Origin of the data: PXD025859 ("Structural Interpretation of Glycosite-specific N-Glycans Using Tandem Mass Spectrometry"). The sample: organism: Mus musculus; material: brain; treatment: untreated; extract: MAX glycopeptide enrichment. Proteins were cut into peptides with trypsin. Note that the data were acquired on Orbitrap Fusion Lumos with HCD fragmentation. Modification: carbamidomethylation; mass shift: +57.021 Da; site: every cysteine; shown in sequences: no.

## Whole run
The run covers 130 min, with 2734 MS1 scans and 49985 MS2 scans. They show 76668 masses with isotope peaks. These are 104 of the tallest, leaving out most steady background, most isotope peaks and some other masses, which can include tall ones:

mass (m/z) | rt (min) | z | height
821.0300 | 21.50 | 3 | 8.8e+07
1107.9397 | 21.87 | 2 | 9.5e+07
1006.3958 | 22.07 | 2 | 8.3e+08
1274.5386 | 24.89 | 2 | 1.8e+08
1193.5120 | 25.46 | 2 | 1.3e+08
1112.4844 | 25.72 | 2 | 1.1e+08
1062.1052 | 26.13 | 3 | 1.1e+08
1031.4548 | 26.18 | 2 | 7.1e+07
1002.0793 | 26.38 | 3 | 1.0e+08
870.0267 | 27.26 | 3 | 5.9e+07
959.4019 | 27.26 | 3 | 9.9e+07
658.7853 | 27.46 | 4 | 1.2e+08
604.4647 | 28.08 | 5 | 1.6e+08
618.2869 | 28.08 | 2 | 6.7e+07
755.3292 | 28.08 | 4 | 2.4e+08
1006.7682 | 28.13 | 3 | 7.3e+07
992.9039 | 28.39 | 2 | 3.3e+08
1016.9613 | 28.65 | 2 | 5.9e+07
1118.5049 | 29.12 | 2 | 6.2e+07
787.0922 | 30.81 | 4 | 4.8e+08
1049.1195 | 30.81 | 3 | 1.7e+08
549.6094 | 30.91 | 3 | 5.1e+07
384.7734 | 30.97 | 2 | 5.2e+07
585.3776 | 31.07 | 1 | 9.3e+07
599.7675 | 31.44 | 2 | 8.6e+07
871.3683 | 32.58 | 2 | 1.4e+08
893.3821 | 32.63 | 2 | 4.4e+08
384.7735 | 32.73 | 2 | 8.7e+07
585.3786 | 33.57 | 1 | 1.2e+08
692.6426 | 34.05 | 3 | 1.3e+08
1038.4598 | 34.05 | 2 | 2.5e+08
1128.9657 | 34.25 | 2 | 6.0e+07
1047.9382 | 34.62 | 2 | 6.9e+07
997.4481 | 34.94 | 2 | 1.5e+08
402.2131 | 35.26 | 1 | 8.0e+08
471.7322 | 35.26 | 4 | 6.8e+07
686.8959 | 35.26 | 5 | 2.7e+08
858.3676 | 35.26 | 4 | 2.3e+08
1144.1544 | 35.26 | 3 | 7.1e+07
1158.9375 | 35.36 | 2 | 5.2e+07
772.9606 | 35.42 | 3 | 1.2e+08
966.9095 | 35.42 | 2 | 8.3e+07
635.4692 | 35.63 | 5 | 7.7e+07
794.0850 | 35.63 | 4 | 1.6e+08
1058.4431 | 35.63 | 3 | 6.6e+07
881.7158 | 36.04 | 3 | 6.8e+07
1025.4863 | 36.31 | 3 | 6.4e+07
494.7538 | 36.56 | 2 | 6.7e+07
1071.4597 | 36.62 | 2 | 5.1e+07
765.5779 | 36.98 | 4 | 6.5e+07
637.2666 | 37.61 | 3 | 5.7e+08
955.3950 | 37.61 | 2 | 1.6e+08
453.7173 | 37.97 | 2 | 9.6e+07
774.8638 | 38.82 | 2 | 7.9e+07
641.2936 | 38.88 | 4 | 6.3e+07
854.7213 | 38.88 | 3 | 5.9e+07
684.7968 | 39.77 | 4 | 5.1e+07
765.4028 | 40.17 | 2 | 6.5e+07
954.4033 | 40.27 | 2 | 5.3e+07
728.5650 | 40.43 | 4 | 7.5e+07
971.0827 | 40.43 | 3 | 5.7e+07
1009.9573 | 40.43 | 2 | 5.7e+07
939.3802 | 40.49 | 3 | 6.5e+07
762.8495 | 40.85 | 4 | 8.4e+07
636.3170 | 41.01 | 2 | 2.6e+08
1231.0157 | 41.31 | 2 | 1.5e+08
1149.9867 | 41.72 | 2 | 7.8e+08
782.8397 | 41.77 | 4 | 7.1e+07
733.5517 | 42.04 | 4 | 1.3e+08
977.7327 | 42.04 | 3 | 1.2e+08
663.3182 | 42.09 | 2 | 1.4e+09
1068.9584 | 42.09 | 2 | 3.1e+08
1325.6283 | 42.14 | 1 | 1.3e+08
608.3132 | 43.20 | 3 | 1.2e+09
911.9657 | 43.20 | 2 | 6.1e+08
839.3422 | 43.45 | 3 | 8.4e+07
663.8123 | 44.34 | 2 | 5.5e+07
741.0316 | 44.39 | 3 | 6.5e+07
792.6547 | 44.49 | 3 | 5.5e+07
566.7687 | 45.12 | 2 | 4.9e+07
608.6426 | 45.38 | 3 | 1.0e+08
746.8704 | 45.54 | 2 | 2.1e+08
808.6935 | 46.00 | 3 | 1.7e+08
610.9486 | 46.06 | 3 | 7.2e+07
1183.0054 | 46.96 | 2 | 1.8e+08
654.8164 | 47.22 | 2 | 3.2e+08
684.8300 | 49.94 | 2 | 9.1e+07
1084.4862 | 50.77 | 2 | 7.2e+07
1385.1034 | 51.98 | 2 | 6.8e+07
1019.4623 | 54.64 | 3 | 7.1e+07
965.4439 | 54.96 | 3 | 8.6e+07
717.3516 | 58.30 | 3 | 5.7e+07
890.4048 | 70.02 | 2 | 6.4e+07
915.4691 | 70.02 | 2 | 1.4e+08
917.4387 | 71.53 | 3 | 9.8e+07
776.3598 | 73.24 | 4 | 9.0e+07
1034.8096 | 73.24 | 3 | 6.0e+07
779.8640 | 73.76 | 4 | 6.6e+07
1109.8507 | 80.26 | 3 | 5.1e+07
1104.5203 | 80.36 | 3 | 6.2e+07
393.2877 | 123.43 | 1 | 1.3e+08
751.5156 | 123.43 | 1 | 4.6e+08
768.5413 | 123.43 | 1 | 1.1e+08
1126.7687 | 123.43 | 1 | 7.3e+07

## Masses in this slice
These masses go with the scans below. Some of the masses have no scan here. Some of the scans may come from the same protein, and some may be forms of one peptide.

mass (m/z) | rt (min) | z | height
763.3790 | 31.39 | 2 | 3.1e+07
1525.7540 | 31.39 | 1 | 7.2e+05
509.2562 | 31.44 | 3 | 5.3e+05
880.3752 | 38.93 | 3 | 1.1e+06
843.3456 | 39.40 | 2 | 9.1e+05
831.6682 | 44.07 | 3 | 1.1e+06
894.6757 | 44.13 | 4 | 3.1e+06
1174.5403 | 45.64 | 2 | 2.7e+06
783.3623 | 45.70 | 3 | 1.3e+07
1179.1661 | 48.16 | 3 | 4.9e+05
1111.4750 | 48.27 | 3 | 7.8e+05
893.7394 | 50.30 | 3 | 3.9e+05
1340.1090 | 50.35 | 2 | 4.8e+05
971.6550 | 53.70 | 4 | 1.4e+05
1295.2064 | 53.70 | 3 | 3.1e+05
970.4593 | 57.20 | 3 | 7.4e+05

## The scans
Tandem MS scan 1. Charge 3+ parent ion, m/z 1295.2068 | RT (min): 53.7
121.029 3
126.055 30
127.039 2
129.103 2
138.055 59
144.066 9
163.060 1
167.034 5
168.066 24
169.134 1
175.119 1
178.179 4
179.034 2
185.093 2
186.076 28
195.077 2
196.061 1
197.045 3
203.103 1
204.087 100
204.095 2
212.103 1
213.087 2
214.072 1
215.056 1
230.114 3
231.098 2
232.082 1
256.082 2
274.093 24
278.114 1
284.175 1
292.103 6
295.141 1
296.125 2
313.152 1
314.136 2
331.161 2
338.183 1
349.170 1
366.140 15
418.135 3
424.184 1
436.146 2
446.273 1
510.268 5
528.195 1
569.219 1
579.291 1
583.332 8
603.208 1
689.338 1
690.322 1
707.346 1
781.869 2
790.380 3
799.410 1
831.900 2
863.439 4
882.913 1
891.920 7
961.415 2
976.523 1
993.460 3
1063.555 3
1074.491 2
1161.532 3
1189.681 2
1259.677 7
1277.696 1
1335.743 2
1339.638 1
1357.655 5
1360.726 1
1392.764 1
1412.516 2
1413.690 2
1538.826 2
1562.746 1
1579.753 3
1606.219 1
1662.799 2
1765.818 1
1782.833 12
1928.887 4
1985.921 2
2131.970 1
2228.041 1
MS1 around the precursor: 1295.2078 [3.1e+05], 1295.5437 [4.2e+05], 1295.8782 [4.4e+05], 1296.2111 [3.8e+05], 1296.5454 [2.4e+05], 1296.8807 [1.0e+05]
ID: IQDFN(HexNAc6Hex4Fuc1NeuAc1)YTDHTLGR
Chance of being right: 90%
Matched peaks:
oxonium HexNAc fragment	138.055
oxonium HexNAc fragment	144.066
oxonium HexNAc-2H2O	168.066
y1	175.119
oxonium HexNAc-H2O	186.076
oxonium HexNAc	204.087
oxonium NeuAc-H2O	274.093
int(NY)	278.114
oxonium NeuAc	292.103
oxonium HexHexNAc	366.140
y4	446.273
oxonium Hex2HexNAc	528.195
y5	583.332
Y0++	790.380
y7	799.410
Y1++	891.920
Y2++	993.460
Y3++	1074.491
Y0	1579.753
Y1	1782.833
Y1+Fuc	1928.887
Y2	1985.921
Y2+Fuc	2131.970

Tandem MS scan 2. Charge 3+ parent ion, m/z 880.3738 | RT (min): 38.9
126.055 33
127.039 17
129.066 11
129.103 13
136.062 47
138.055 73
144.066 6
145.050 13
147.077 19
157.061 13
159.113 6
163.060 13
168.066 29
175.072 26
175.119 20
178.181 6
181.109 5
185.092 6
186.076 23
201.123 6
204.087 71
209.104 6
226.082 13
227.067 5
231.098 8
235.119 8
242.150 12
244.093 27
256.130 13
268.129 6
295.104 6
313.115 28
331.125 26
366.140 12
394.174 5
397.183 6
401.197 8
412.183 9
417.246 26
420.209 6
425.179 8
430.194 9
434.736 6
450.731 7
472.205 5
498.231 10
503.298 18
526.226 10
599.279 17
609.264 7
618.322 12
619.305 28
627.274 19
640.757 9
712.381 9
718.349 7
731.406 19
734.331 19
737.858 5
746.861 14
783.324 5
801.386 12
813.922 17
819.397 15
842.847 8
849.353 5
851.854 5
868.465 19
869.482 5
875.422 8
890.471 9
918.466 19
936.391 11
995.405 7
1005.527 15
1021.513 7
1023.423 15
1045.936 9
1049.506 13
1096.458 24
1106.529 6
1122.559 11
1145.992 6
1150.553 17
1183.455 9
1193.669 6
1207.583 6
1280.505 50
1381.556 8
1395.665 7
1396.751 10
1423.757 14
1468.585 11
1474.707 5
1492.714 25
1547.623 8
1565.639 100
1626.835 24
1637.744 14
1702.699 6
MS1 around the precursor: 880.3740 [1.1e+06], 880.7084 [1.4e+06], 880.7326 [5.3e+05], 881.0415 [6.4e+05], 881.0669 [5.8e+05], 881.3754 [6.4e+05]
ID: SSSSVTTSEAHPSTPCSSDDSDLER
Chance of being right: 99%
Matched peaks:
a2	147.077
b2-H2O	157.061
b2	175.072
y1	175.119
b3-H2O	244.093
b4-H2O	331.125
y3	417.246
y7++	425.179
b5-H2O	430.194
y5	619.305
y11++	640.757
y6	734.331
y14++	783.324
y15-H2O++	842.847
y7	849.353
y15++	851.854
y8	936.391
y18++	995.405
y9	1023.423
y19++	1045.936
y20++	1096.458
y21++	1145.992
y10	1183.455
y11	1280.505
y12	1381.556
y13	1468.585
y14-H2O	1547.623
y14	1565.639
y15	1702.699

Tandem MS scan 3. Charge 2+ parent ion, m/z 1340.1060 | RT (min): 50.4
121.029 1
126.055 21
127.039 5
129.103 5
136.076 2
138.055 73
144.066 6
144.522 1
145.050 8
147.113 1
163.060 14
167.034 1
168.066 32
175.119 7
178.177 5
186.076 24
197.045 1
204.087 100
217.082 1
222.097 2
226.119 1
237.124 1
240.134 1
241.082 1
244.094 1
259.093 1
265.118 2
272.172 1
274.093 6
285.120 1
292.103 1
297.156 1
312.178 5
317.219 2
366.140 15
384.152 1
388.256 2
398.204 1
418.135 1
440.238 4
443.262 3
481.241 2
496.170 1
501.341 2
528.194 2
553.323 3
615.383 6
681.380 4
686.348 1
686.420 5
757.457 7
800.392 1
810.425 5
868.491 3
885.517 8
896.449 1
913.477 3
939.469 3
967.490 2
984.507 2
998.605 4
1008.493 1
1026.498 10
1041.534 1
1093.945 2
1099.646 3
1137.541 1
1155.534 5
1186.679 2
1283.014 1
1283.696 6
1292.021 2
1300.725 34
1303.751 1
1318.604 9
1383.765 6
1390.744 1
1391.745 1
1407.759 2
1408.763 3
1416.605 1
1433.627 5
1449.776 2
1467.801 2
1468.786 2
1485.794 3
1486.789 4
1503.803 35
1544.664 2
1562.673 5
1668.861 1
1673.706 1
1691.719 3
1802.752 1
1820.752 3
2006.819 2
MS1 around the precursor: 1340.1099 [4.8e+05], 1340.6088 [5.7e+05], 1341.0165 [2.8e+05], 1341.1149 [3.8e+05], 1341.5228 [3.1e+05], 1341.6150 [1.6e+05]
ID: NSTIQAANLAGLK plus an N-glycan near 1378 Da; its composition is open
Chance of being right: 90%
Matched peaks:
y1-H2O	129.103
oxonium HexNAc fragment	138.055
oxonium HexNAc fragment	144.066
y1	147.113
oxonium HexNAc-2H2O	168.066
oxonium HexNAc-H2O	186.076
oxonium HexNAc	204.087
b3-H2O	285.120
y3	317.219
oxonium HexHexNAc	366.140
y4	388.256
b4-H2O	398.204
y9++	443.262
y5	501.341
oxonium Hex2HexNAc	528.194
y6	615.383
b7	686.348
y7	686.420
y8	757.457
b8	800.392
y9-NH3	868.491
y9	885.517
b9-NH3	896.449
b9	913.477
b10-NH3	967.490
b10	984.507
y10	998.605
b11	1041.534
y11	1099.646
y12	1186.679
Y0	1300.725
Y1	1503.803

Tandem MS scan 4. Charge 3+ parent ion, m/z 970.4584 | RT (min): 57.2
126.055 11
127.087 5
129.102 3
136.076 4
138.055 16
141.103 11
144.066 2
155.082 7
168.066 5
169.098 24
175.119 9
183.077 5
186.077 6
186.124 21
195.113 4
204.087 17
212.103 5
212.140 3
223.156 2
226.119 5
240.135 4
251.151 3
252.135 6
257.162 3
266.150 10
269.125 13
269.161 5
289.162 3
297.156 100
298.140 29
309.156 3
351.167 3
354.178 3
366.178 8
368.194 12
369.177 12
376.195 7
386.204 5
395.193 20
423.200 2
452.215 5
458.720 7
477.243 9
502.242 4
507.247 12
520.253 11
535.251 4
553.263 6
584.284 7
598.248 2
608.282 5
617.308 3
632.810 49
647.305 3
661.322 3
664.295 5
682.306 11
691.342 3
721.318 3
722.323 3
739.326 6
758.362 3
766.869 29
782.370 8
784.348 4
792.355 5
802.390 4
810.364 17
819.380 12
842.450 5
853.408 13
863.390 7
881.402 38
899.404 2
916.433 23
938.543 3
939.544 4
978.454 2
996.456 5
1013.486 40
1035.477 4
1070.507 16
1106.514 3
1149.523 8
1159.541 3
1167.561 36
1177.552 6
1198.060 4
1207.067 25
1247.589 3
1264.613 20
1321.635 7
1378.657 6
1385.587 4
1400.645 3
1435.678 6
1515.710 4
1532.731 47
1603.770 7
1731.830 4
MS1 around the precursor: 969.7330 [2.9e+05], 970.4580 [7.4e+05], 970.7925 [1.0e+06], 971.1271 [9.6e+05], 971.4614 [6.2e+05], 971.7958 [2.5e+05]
ID: (ac)-SAPAQPPTEGAEGAAPGGGPPGPPPNMTSNR
Chance of being right: 99%
Matched peaks:
int(PG-CO)	127.087
int(AP-CO)	141.103
int(PG)	155.082
int(AP)	169.098
y1	175.119
b2-H2O	183.077
int(PP)	195.113
int(PN)	212.103
int(QP)	226.119
int(APA)	240.135
int(GPP)	252.135
int(PGGG)	269.125
y2	289.162
int(PAQ)	297.156
b3	298.140
int(PPN)	309.156
b4-H2O	351.167
int(PGGGP)	366.178
int(APAQ)	368.194
b4	369.177
y3	376.195
y8++	458.720
y4	477.243
y9++	507.247
int(PPTEGA)	553.263
y11++	584.284
y5	608.282
y12++	632.810
y13++	661.322
b7	691.342
y6	722.323
y16-NH3++	758.362
y16++	766.869
y17++	802.390
y7	819.380
y8-NH3	899.404
y8	916.433
b10	978.454
y9-NH3	996.456
y9	1013.486
y10	1070.507
y11	1167.561
y26-H2O++	1198.060
y26++	1207.067
y12-NH3	1247.589
y12	1264.613
y13	1321.635
y14	1378.657
y15	1435.678
y16-NH3	1515.710
y16	1532.731
y17	1603.770
y19	1731.830

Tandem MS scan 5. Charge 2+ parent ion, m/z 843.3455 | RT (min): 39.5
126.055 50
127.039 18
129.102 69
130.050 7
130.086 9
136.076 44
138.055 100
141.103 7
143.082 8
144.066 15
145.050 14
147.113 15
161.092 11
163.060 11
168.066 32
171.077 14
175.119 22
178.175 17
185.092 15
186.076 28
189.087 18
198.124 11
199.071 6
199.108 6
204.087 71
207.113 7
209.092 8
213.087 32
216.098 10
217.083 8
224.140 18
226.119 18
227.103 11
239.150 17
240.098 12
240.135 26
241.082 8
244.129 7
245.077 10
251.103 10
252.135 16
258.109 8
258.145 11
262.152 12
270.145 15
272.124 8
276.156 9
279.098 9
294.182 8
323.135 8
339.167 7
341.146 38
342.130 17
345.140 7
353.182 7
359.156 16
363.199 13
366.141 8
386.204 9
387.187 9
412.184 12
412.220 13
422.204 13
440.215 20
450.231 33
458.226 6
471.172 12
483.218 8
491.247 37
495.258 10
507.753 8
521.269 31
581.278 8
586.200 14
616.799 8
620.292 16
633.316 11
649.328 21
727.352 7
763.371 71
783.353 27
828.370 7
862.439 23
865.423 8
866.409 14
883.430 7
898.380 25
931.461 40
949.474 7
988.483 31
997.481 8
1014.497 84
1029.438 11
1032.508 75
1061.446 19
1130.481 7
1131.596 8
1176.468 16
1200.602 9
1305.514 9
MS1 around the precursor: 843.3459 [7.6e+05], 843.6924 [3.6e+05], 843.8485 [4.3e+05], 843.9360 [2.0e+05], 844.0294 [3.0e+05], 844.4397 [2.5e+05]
ID: TSTS(ph)VTS(ph)VNQASTSR
Chance of being right: 45%
Competing matches: TST(ph)SVTS(ph)VNQASTSR (40%); TS(ph)TSVTS(ph)VNQASTSR (5%)
Localization is not certain.
Matched peaks for the leading candidate:
a2	161.092
b2-H2O	171.077
y1	175.119
b2	189.087
y2	262.152
b3-H2O	272.124
b4-H3PO4	359.156
y3	363.199
y4	450.231
b5-H3PO4	458.226
y5	521.269
y6	649.328
y7	763.371
y8	862.439
y9-H3PO4	931.461
y9	1029.438
y10-H3PO4	1032.508
y10	1130.481

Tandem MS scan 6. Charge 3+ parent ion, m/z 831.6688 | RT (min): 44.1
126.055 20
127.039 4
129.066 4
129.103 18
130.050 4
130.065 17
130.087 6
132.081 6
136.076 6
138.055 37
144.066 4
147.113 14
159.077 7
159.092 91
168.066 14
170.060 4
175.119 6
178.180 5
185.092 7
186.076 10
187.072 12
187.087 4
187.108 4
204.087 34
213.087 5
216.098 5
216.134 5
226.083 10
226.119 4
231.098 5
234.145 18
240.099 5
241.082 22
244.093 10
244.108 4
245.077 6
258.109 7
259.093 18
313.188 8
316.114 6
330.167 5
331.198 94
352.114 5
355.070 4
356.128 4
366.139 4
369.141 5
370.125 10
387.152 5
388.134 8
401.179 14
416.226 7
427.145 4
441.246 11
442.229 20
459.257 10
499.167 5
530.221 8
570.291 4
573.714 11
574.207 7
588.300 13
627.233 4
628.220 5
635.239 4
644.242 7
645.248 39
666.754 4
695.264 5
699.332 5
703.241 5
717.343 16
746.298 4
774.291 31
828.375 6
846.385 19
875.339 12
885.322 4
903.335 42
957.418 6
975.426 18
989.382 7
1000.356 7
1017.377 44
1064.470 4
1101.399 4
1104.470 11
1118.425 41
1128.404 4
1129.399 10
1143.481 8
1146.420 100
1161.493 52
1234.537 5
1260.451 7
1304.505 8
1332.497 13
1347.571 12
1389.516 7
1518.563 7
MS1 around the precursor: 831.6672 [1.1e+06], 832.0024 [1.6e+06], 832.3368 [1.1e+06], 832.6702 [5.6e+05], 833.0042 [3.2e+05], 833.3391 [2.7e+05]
ID: REDEDEENEWGEEEEEQPSK
Chance of being right: 99%
Matched peaks:
y1-H2O	129.103
y1-NH3	130.087
y1	147.113
int(GE-CO)	159.077
Imm-W	159.092
int(PS)	185.092
int(GE)	187.072
int(EN-CO)	216.098
y2-H2O	216.134
int(EN-H2O)	226.083
int(QP)	226.119
int(EE-CO)	231.098
y2	234.145
int(EQ-H2O)	240.099
int(EE-H2O)	241.082
int(EN)	244.093
int(WG)	244.108
int(ED)	245.077
int(EQ)	258.109
int(EE)	259.093
y3-H2O	313.188
int(GEE)	316.114
y3	331.198
int(EEQ-H2O)	369.141
int(EEE-H2O)	370.125
int(EEQ)	387.152
int(EEE)	388.134
b3	401.179
y4-H2O	441.246
y4-NH3	442.229
y4	459.257
b4	530.221
y5-H2O	570.291
b9++	573.714
y5	588.300
b5-H2O	627.233
b5-NH3	628.220
b5	645.248
b10++	666.754
b11++	695.264
y6-H2O	699.332
y6	717.343
a6	746.298
b6	774.291
y7-H2O	828.375
y7	846.385
a7	875.339
b7-H2O	885.322
b7	903.335
y8-H2O	957.418
y8	975.426
a8	989.382
b8-NH3	1000.356
b8	1017.377
y9	1104.470
a9	1118.425
b9-H2O	1128.404
b9-NH3	1129.399
y10-H2O	1143.481
b9	1146.420
y10	1161.493
a10	1304.505
b10	1332.497
y11	1347.571
b11	1389.516
b12	1518.563

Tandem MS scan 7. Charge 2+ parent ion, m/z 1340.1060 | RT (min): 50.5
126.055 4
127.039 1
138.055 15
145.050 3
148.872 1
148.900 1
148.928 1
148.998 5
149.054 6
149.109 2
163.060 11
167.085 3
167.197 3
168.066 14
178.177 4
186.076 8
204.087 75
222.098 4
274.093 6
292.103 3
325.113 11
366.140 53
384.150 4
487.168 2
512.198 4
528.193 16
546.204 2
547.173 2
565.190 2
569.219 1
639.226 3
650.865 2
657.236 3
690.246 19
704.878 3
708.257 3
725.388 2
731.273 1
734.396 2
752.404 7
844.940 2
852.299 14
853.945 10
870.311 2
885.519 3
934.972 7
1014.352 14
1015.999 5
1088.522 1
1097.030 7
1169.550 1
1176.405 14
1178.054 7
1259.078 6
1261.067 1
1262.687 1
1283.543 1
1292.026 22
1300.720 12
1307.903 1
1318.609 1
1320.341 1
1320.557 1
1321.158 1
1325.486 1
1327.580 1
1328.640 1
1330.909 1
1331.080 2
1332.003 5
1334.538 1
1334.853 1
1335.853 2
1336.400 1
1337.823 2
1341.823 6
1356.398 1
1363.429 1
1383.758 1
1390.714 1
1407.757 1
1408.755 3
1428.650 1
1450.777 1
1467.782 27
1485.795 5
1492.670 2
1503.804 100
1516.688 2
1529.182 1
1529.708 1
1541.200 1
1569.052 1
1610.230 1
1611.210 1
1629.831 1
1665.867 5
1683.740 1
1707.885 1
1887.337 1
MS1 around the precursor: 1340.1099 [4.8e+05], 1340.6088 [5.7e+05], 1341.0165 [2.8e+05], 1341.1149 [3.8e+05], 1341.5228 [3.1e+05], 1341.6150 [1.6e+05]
ID: unknown

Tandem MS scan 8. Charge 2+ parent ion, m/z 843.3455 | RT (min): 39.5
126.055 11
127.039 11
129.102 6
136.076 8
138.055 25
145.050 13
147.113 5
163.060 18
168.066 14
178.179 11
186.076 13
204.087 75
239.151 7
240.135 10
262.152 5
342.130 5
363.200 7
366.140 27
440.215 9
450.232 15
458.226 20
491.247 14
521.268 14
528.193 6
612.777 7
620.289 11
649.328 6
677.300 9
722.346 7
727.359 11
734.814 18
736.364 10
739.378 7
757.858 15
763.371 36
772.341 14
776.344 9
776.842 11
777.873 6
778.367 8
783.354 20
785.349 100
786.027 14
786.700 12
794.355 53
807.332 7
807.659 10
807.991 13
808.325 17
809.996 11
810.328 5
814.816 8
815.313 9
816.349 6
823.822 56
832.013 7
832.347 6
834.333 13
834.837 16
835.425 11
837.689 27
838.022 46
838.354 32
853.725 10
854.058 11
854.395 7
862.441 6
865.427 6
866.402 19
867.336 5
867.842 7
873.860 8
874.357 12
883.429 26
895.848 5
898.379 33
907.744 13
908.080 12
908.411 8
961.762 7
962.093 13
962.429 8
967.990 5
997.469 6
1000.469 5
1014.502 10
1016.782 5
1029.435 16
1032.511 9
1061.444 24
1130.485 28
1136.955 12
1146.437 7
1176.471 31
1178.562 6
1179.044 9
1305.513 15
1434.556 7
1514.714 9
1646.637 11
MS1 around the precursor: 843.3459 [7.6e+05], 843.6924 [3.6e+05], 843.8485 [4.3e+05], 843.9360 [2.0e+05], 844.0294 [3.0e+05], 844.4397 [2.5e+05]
ID: TSTS(ph)VTS(ph)VNQASTSR
Chance of being right: 35%
Competing matches: T(ph)STSVTS(ph)VNQASTSR (25%); TS(ph)TSVTS(ph)VNQASTSR (15%); TST(ph)SVTS(ph)VNQASTSR (10%); another sequence or form (15%)
Localization is not certain.
Matched peaks for the leading candidate:
y2	262.152
y3	363.200
y4	450.232
b5-H3PO4	458.226
y5	521.268
y6	649.328
y7	763.371
parent-H3PO4++	794.355
parent-H2O++	834.333
parent-NH3++	834.837
y8	862.441
y9	1029.435
y10-H3PO4	1032.511
y10	1130.485

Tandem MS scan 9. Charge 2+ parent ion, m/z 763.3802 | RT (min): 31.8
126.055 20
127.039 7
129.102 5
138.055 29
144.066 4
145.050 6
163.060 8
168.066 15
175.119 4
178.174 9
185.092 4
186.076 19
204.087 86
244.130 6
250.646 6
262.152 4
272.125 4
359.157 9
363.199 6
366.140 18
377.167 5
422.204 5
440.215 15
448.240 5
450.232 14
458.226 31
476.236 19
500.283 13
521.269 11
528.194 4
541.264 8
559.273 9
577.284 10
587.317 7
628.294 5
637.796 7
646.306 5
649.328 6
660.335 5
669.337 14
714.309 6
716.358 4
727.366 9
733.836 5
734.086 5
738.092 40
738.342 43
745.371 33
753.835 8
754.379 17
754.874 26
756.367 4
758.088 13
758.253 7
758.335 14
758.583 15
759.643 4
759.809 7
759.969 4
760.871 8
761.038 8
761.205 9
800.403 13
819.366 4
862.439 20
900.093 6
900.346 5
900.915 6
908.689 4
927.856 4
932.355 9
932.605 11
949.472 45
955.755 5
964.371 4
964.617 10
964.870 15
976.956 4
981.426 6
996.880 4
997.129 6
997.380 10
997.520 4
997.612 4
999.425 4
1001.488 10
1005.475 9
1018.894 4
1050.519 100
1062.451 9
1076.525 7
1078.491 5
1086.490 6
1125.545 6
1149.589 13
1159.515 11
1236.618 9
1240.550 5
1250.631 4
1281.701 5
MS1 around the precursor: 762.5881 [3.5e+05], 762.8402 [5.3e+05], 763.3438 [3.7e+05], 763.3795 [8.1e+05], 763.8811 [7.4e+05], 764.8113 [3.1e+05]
ID: TSTSVTSVNQASTSR
Chance of being right: 99%
Matched peaks:
y1	175.119
y2	262.152
b3-H2O	272.125
b4-H2O	359.157
y3	363.199
b4	377.167
a5	448.240
y4	450.232
b5-H2O	458.226
b5	476.236
y5	521.269
b6-H2O	559.273
b6	577.284
b7-H2O	646.306
y6	649.328
y13-H2O++	660.335
y13++	669.337
b8-H2O	745.371
parent-H2O++	754.379
parent-H2O++ M+1	754.874
y8	862.439
y9	949.472
y10	1050.519
b11	1076.525
y11	1149.589
y12	1236.618

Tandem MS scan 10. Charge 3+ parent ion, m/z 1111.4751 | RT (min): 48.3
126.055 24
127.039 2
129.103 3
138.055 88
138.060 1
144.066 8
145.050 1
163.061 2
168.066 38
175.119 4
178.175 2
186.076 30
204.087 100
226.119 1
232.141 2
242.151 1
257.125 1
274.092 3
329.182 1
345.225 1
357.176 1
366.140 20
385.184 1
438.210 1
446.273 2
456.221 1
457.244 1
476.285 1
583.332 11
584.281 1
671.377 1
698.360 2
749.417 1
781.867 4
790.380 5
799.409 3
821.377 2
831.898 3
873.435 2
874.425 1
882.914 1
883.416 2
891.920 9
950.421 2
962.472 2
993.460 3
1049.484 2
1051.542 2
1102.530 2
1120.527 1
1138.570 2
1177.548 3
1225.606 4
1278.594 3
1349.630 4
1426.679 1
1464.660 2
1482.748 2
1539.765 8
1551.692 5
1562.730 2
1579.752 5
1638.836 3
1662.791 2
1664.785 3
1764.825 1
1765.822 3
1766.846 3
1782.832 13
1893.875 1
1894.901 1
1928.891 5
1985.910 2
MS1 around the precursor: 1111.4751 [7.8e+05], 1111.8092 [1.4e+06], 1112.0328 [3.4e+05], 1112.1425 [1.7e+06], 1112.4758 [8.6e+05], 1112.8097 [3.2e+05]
ID: IQDFNYTDHTLGR, glycosylated (about 1753 Da of glycan, composition uncertain)
Chance of being right: 90%
Matched peaks:
oxonium HexNAc fragment	138.055
oxonium HexNAc fragment	144.066
oxonium HexNAc-2H2O	168.066
y1	175.119
oxonium HexNAc-H2O	186.076
oxonium HexNAc	204.087
y2	232.141
b2	242.151
a3	329.182
y3	345.225
b3	357.176
oxonium HexHexNAc	366.140
y4	446.273
y5	583.332
y6	698.360
Y0++	790.380
y7	799.409
Y1++	891.920
y8	962.472
Y2++	993.460
Y0	1579.752
Y1	1782.832
Y1+Fuc	1928.891
Y2	1985.910

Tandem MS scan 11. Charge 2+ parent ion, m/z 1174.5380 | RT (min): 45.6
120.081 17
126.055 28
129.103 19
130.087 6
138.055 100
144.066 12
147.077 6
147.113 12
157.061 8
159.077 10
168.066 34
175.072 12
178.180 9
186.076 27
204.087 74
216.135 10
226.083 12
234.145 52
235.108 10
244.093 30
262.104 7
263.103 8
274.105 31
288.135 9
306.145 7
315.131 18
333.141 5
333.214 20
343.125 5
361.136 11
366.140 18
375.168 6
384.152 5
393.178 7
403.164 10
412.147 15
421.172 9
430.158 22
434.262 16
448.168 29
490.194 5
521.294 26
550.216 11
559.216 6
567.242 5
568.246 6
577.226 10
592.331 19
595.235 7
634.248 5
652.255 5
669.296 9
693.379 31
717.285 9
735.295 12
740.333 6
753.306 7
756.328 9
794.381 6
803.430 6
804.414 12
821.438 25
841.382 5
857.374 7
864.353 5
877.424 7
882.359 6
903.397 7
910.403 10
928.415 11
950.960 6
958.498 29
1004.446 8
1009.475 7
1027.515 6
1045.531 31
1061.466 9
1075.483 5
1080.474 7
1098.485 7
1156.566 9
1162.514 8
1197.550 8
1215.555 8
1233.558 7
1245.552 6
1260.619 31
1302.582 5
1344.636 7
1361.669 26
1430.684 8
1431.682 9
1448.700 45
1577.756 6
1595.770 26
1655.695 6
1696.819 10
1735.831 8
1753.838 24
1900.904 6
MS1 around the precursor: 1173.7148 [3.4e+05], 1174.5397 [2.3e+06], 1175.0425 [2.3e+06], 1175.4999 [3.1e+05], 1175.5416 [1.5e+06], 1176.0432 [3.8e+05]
ID: SSSADFGTFSTSQSHQTASTVSK
Chance of being right: 99%
Matched peaks:
Imm-F	120.081
y1-H2O	129.103
y1-NH3	130.087
a2	147.077
y1	147.113
b2-H2O	157.061
int(SA)	159.077
b2	175.072
y2-H2O	216.135
y2	234.145
int(FS)	235.108
b3-H2O	244.093
b3	262.104
int(DF)	263.103
int(SAD)	274.105
int(FGT-H2O)	288.135
int(FGT)	306.145
b4-H2O	315.131
b4	333.141
y3	333.214
int(SSAD)	361.136
int(GTFS)	393.178
int(SADF)	421.172
b5-H2O	430.158
y4	434.262
b5	448.168
y5	521.294
a6	567.242
b6-H2O	577.226
y6	592.331
b6	595.235
b7-H2O	634.248
b7	652.255
y7	693.379
b8-H2O	735.295
b8	753.306
y8-H2O	803.430
y8-NH3	804.414
y8	821.438
y17++	877.424
b9-H2O	882.359
y18++	950.960
y9	958.498
y10-H2O	1027.515
y10	1045.531
y11-NH3	1156.566
y12	1260.619
y13-NH3	1344.636
y13	1361.669
y14-H2O	1430.684
y14-NH3	1431.682
y14	1448.700
y15-H2O	1577.756
y15	1595.770
b16	1655.695
y16	1696.819
y17-H2O	1735.831
y17	1753.838
y18	1900.904

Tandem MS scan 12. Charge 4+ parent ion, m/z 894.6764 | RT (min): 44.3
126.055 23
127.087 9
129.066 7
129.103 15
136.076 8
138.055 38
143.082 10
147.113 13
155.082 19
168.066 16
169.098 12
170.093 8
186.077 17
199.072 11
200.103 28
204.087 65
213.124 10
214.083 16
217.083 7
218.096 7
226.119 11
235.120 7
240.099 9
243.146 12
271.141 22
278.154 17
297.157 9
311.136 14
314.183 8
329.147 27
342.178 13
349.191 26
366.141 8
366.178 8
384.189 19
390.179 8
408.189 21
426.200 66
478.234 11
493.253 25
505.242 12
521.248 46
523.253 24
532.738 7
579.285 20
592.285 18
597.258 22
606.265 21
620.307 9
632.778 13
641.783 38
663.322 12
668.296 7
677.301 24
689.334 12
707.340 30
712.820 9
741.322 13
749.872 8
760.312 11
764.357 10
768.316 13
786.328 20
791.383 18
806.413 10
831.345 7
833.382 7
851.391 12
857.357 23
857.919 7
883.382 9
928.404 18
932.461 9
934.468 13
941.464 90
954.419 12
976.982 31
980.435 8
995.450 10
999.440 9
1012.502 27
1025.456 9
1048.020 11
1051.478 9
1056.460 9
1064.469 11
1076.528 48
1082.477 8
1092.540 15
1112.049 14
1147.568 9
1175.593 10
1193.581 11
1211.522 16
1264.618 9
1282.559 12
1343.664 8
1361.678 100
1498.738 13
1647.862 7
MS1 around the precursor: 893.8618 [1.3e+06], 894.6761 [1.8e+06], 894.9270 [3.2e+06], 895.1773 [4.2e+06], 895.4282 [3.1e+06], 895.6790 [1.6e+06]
ID: SSGPPPPSGSSGSEAAAGAAAPASQHPATGTGAVQTEAMK
Chance of being right: 99%
Matched peaks:
int(GP-CO)	127.087
int(AG)	129.066
y1-H2O	129.103
int(AA)	143.082
y1	147.113
int(GP)	155.082
int(AP)	169.098
int(SE-H2O)	199.072
int(AAG)	200.103
b3-H2O	214.083
int(SE)	217.083
int(HP)	235.120
int(AAAG)	271.141
y2	278.154
b4-H2O	311.136
b4	329.147
y3	349.191
int(PASQ)	384.189
b5-H2O	408.189
b5	426.200
y4	478.234
b6-H2O	505.242
int(PASQH)	521.248
b6	523.253
y5	579.285
b7	620.307
b8-H2O	689.334
b8	707.340
y15++	749.872
b9	764.357
y7	806.413
b10-H2O	833.382
b10	851.391
y19-H2O++	932.461
y9	934.468
y19++	941.464
y20++	976.982
b12	995.450
y21++	1012.502
y22++	1048.020
b13-H2O	1064.469
y23++	1076.528
b13	1082.477
y11	1092.540
y24++	1112.049
y25++	1147.568
y12	1193.581
b14	1211.522
y13	1264.618
b15	1282.559
y14-H2O	1343.664
y14	1361.678
y15	1498.738

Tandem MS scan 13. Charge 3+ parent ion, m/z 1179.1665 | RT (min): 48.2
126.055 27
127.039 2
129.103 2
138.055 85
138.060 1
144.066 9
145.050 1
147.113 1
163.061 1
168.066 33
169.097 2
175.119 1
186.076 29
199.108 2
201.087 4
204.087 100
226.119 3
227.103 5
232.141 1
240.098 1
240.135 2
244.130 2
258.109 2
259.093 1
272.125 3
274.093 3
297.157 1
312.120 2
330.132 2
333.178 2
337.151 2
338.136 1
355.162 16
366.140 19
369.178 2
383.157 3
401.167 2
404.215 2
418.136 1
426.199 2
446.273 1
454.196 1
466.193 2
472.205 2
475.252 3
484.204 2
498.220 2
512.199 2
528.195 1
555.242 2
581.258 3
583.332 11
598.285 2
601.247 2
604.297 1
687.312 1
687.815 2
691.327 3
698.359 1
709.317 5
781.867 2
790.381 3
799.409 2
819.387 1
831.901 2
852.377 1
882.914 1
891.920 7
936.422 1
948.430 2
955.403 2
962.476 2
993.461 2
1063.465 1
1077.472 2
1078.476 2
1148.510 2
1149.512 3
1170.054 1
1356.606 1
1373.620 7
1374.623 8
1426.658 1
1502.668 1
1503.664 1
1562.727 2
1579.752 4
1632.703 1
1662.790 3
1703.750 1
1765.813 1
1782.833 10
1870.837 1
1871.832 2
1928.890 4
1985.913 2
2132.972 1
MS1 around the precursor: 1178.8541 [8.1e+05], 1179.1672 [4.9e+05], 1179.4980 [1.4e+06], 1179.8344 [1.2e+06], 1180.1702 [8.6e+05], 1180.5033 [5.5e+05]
ID: IQDFNYTDHTLGR with an N-glycan of about 1956 Da, composition not settled
Chance of being right: 90%
Matched peaks:
oxonium HexNAc fragment	138.055
oxonium HexNAc fragment	144.066
oxonium HexNAc-2H2O	168.066
y1	175.119
oxonium HexNAc-H2O	186.076
oxonium HexNAc	204.087
y2	232.141
oxonium HexHexNAc	366.140
y4	446.273
oxonium HexHexNAcFuc	512.199
oxonium Hex2HexNAc	528.195
y5	583.332
y6	698.359
Y0++	790.381
y7	799.409
Y1++	891.920
y8	962.476
Y2++	993.461
Y0	1579.752
Y1	1782.833
Y1+Fuc	1928.890
Y2	1985.913

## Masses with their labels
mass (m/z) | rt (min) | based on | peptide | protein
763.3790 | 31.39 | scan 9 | TSTSVTSVNQASTSR | Gabbr2
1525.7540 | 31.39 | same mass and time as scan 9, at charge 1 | TSTSVTSVNQASTSR | Gabbr2
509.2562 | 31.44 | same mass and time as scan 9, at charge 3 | TSTSVTSVNQASTSR | Gabbr2
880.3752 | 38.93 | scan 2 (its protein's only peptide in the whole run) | SSSSVTTSEAHPSTPCSSDDSDLER | Vasp (rests on one peptide)
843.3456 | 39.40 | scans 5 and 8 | TSTS(ph)VTS(ph)VNQASTSR (site uncertain) | Gabbr2
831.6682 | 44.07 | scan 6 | REDEDEENEWGEEEEEQPSK | Sart3
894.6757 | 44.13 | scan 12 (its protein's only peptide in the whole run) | SSGPPPPSGSSGSEAAAGAAAPASQHPATGTGAVQTEAMK | Caprin1 (rests on one peptide)
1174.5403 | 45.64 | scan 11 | SSSADFGTFSTSQSHQTASTVSK | Agfg1
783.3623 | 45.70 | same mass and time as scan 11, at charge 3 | SSSADFGTFSTSQSHQTASTVSK | Agfg1
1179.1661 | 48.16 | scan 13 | IQDFNYTDHTLGR plus an N-glycan near 1956 Da; its composition is open | Gabbr2
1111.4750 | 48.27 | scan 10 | IQDFNYTDHTLGR carrying about 1753 Da of N-glycan of unsettled composition | Gabbr2
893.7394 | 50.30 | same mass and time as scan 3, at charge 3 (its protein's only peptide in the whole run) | NSTIQAANLAGLK carrying about 1378 Da of N-glycan of unsettled composition | Hspa13 (rests on one peptide)
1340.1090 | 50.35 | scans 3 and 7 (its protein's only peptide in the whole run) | NSTIQAANLAGLK, glycosylated (about 1378 Da of glycan, composition uncertain) | Hspa13 (rests on one peptide)
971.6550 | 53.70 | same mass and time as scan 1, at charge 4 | IQDFN(HexNAc6Hex4Fuc1NeuAc1)YTDHTLGR | Gabbr2
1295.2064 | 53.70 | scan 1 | IQDFN(HexNAc6Hex4Fuc1NeuAc1)YTDHTLGR | Gabbr2
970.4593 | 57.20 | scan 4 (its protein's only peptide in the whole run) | (ac)-SAPAQPPTEGAEGAAPGGGPPGPPPNMTSNR | VAMP1 (rests on one peptide)

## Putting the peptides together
- Scans 1, 5, 8, 9, 10 and 13: 2 peptides of Gamma-aminobutyric acid type B receptor subunit 2 (Gabbr2, Q80T41). These scans cover residues 384-396 and 772-786 of its 940 residues.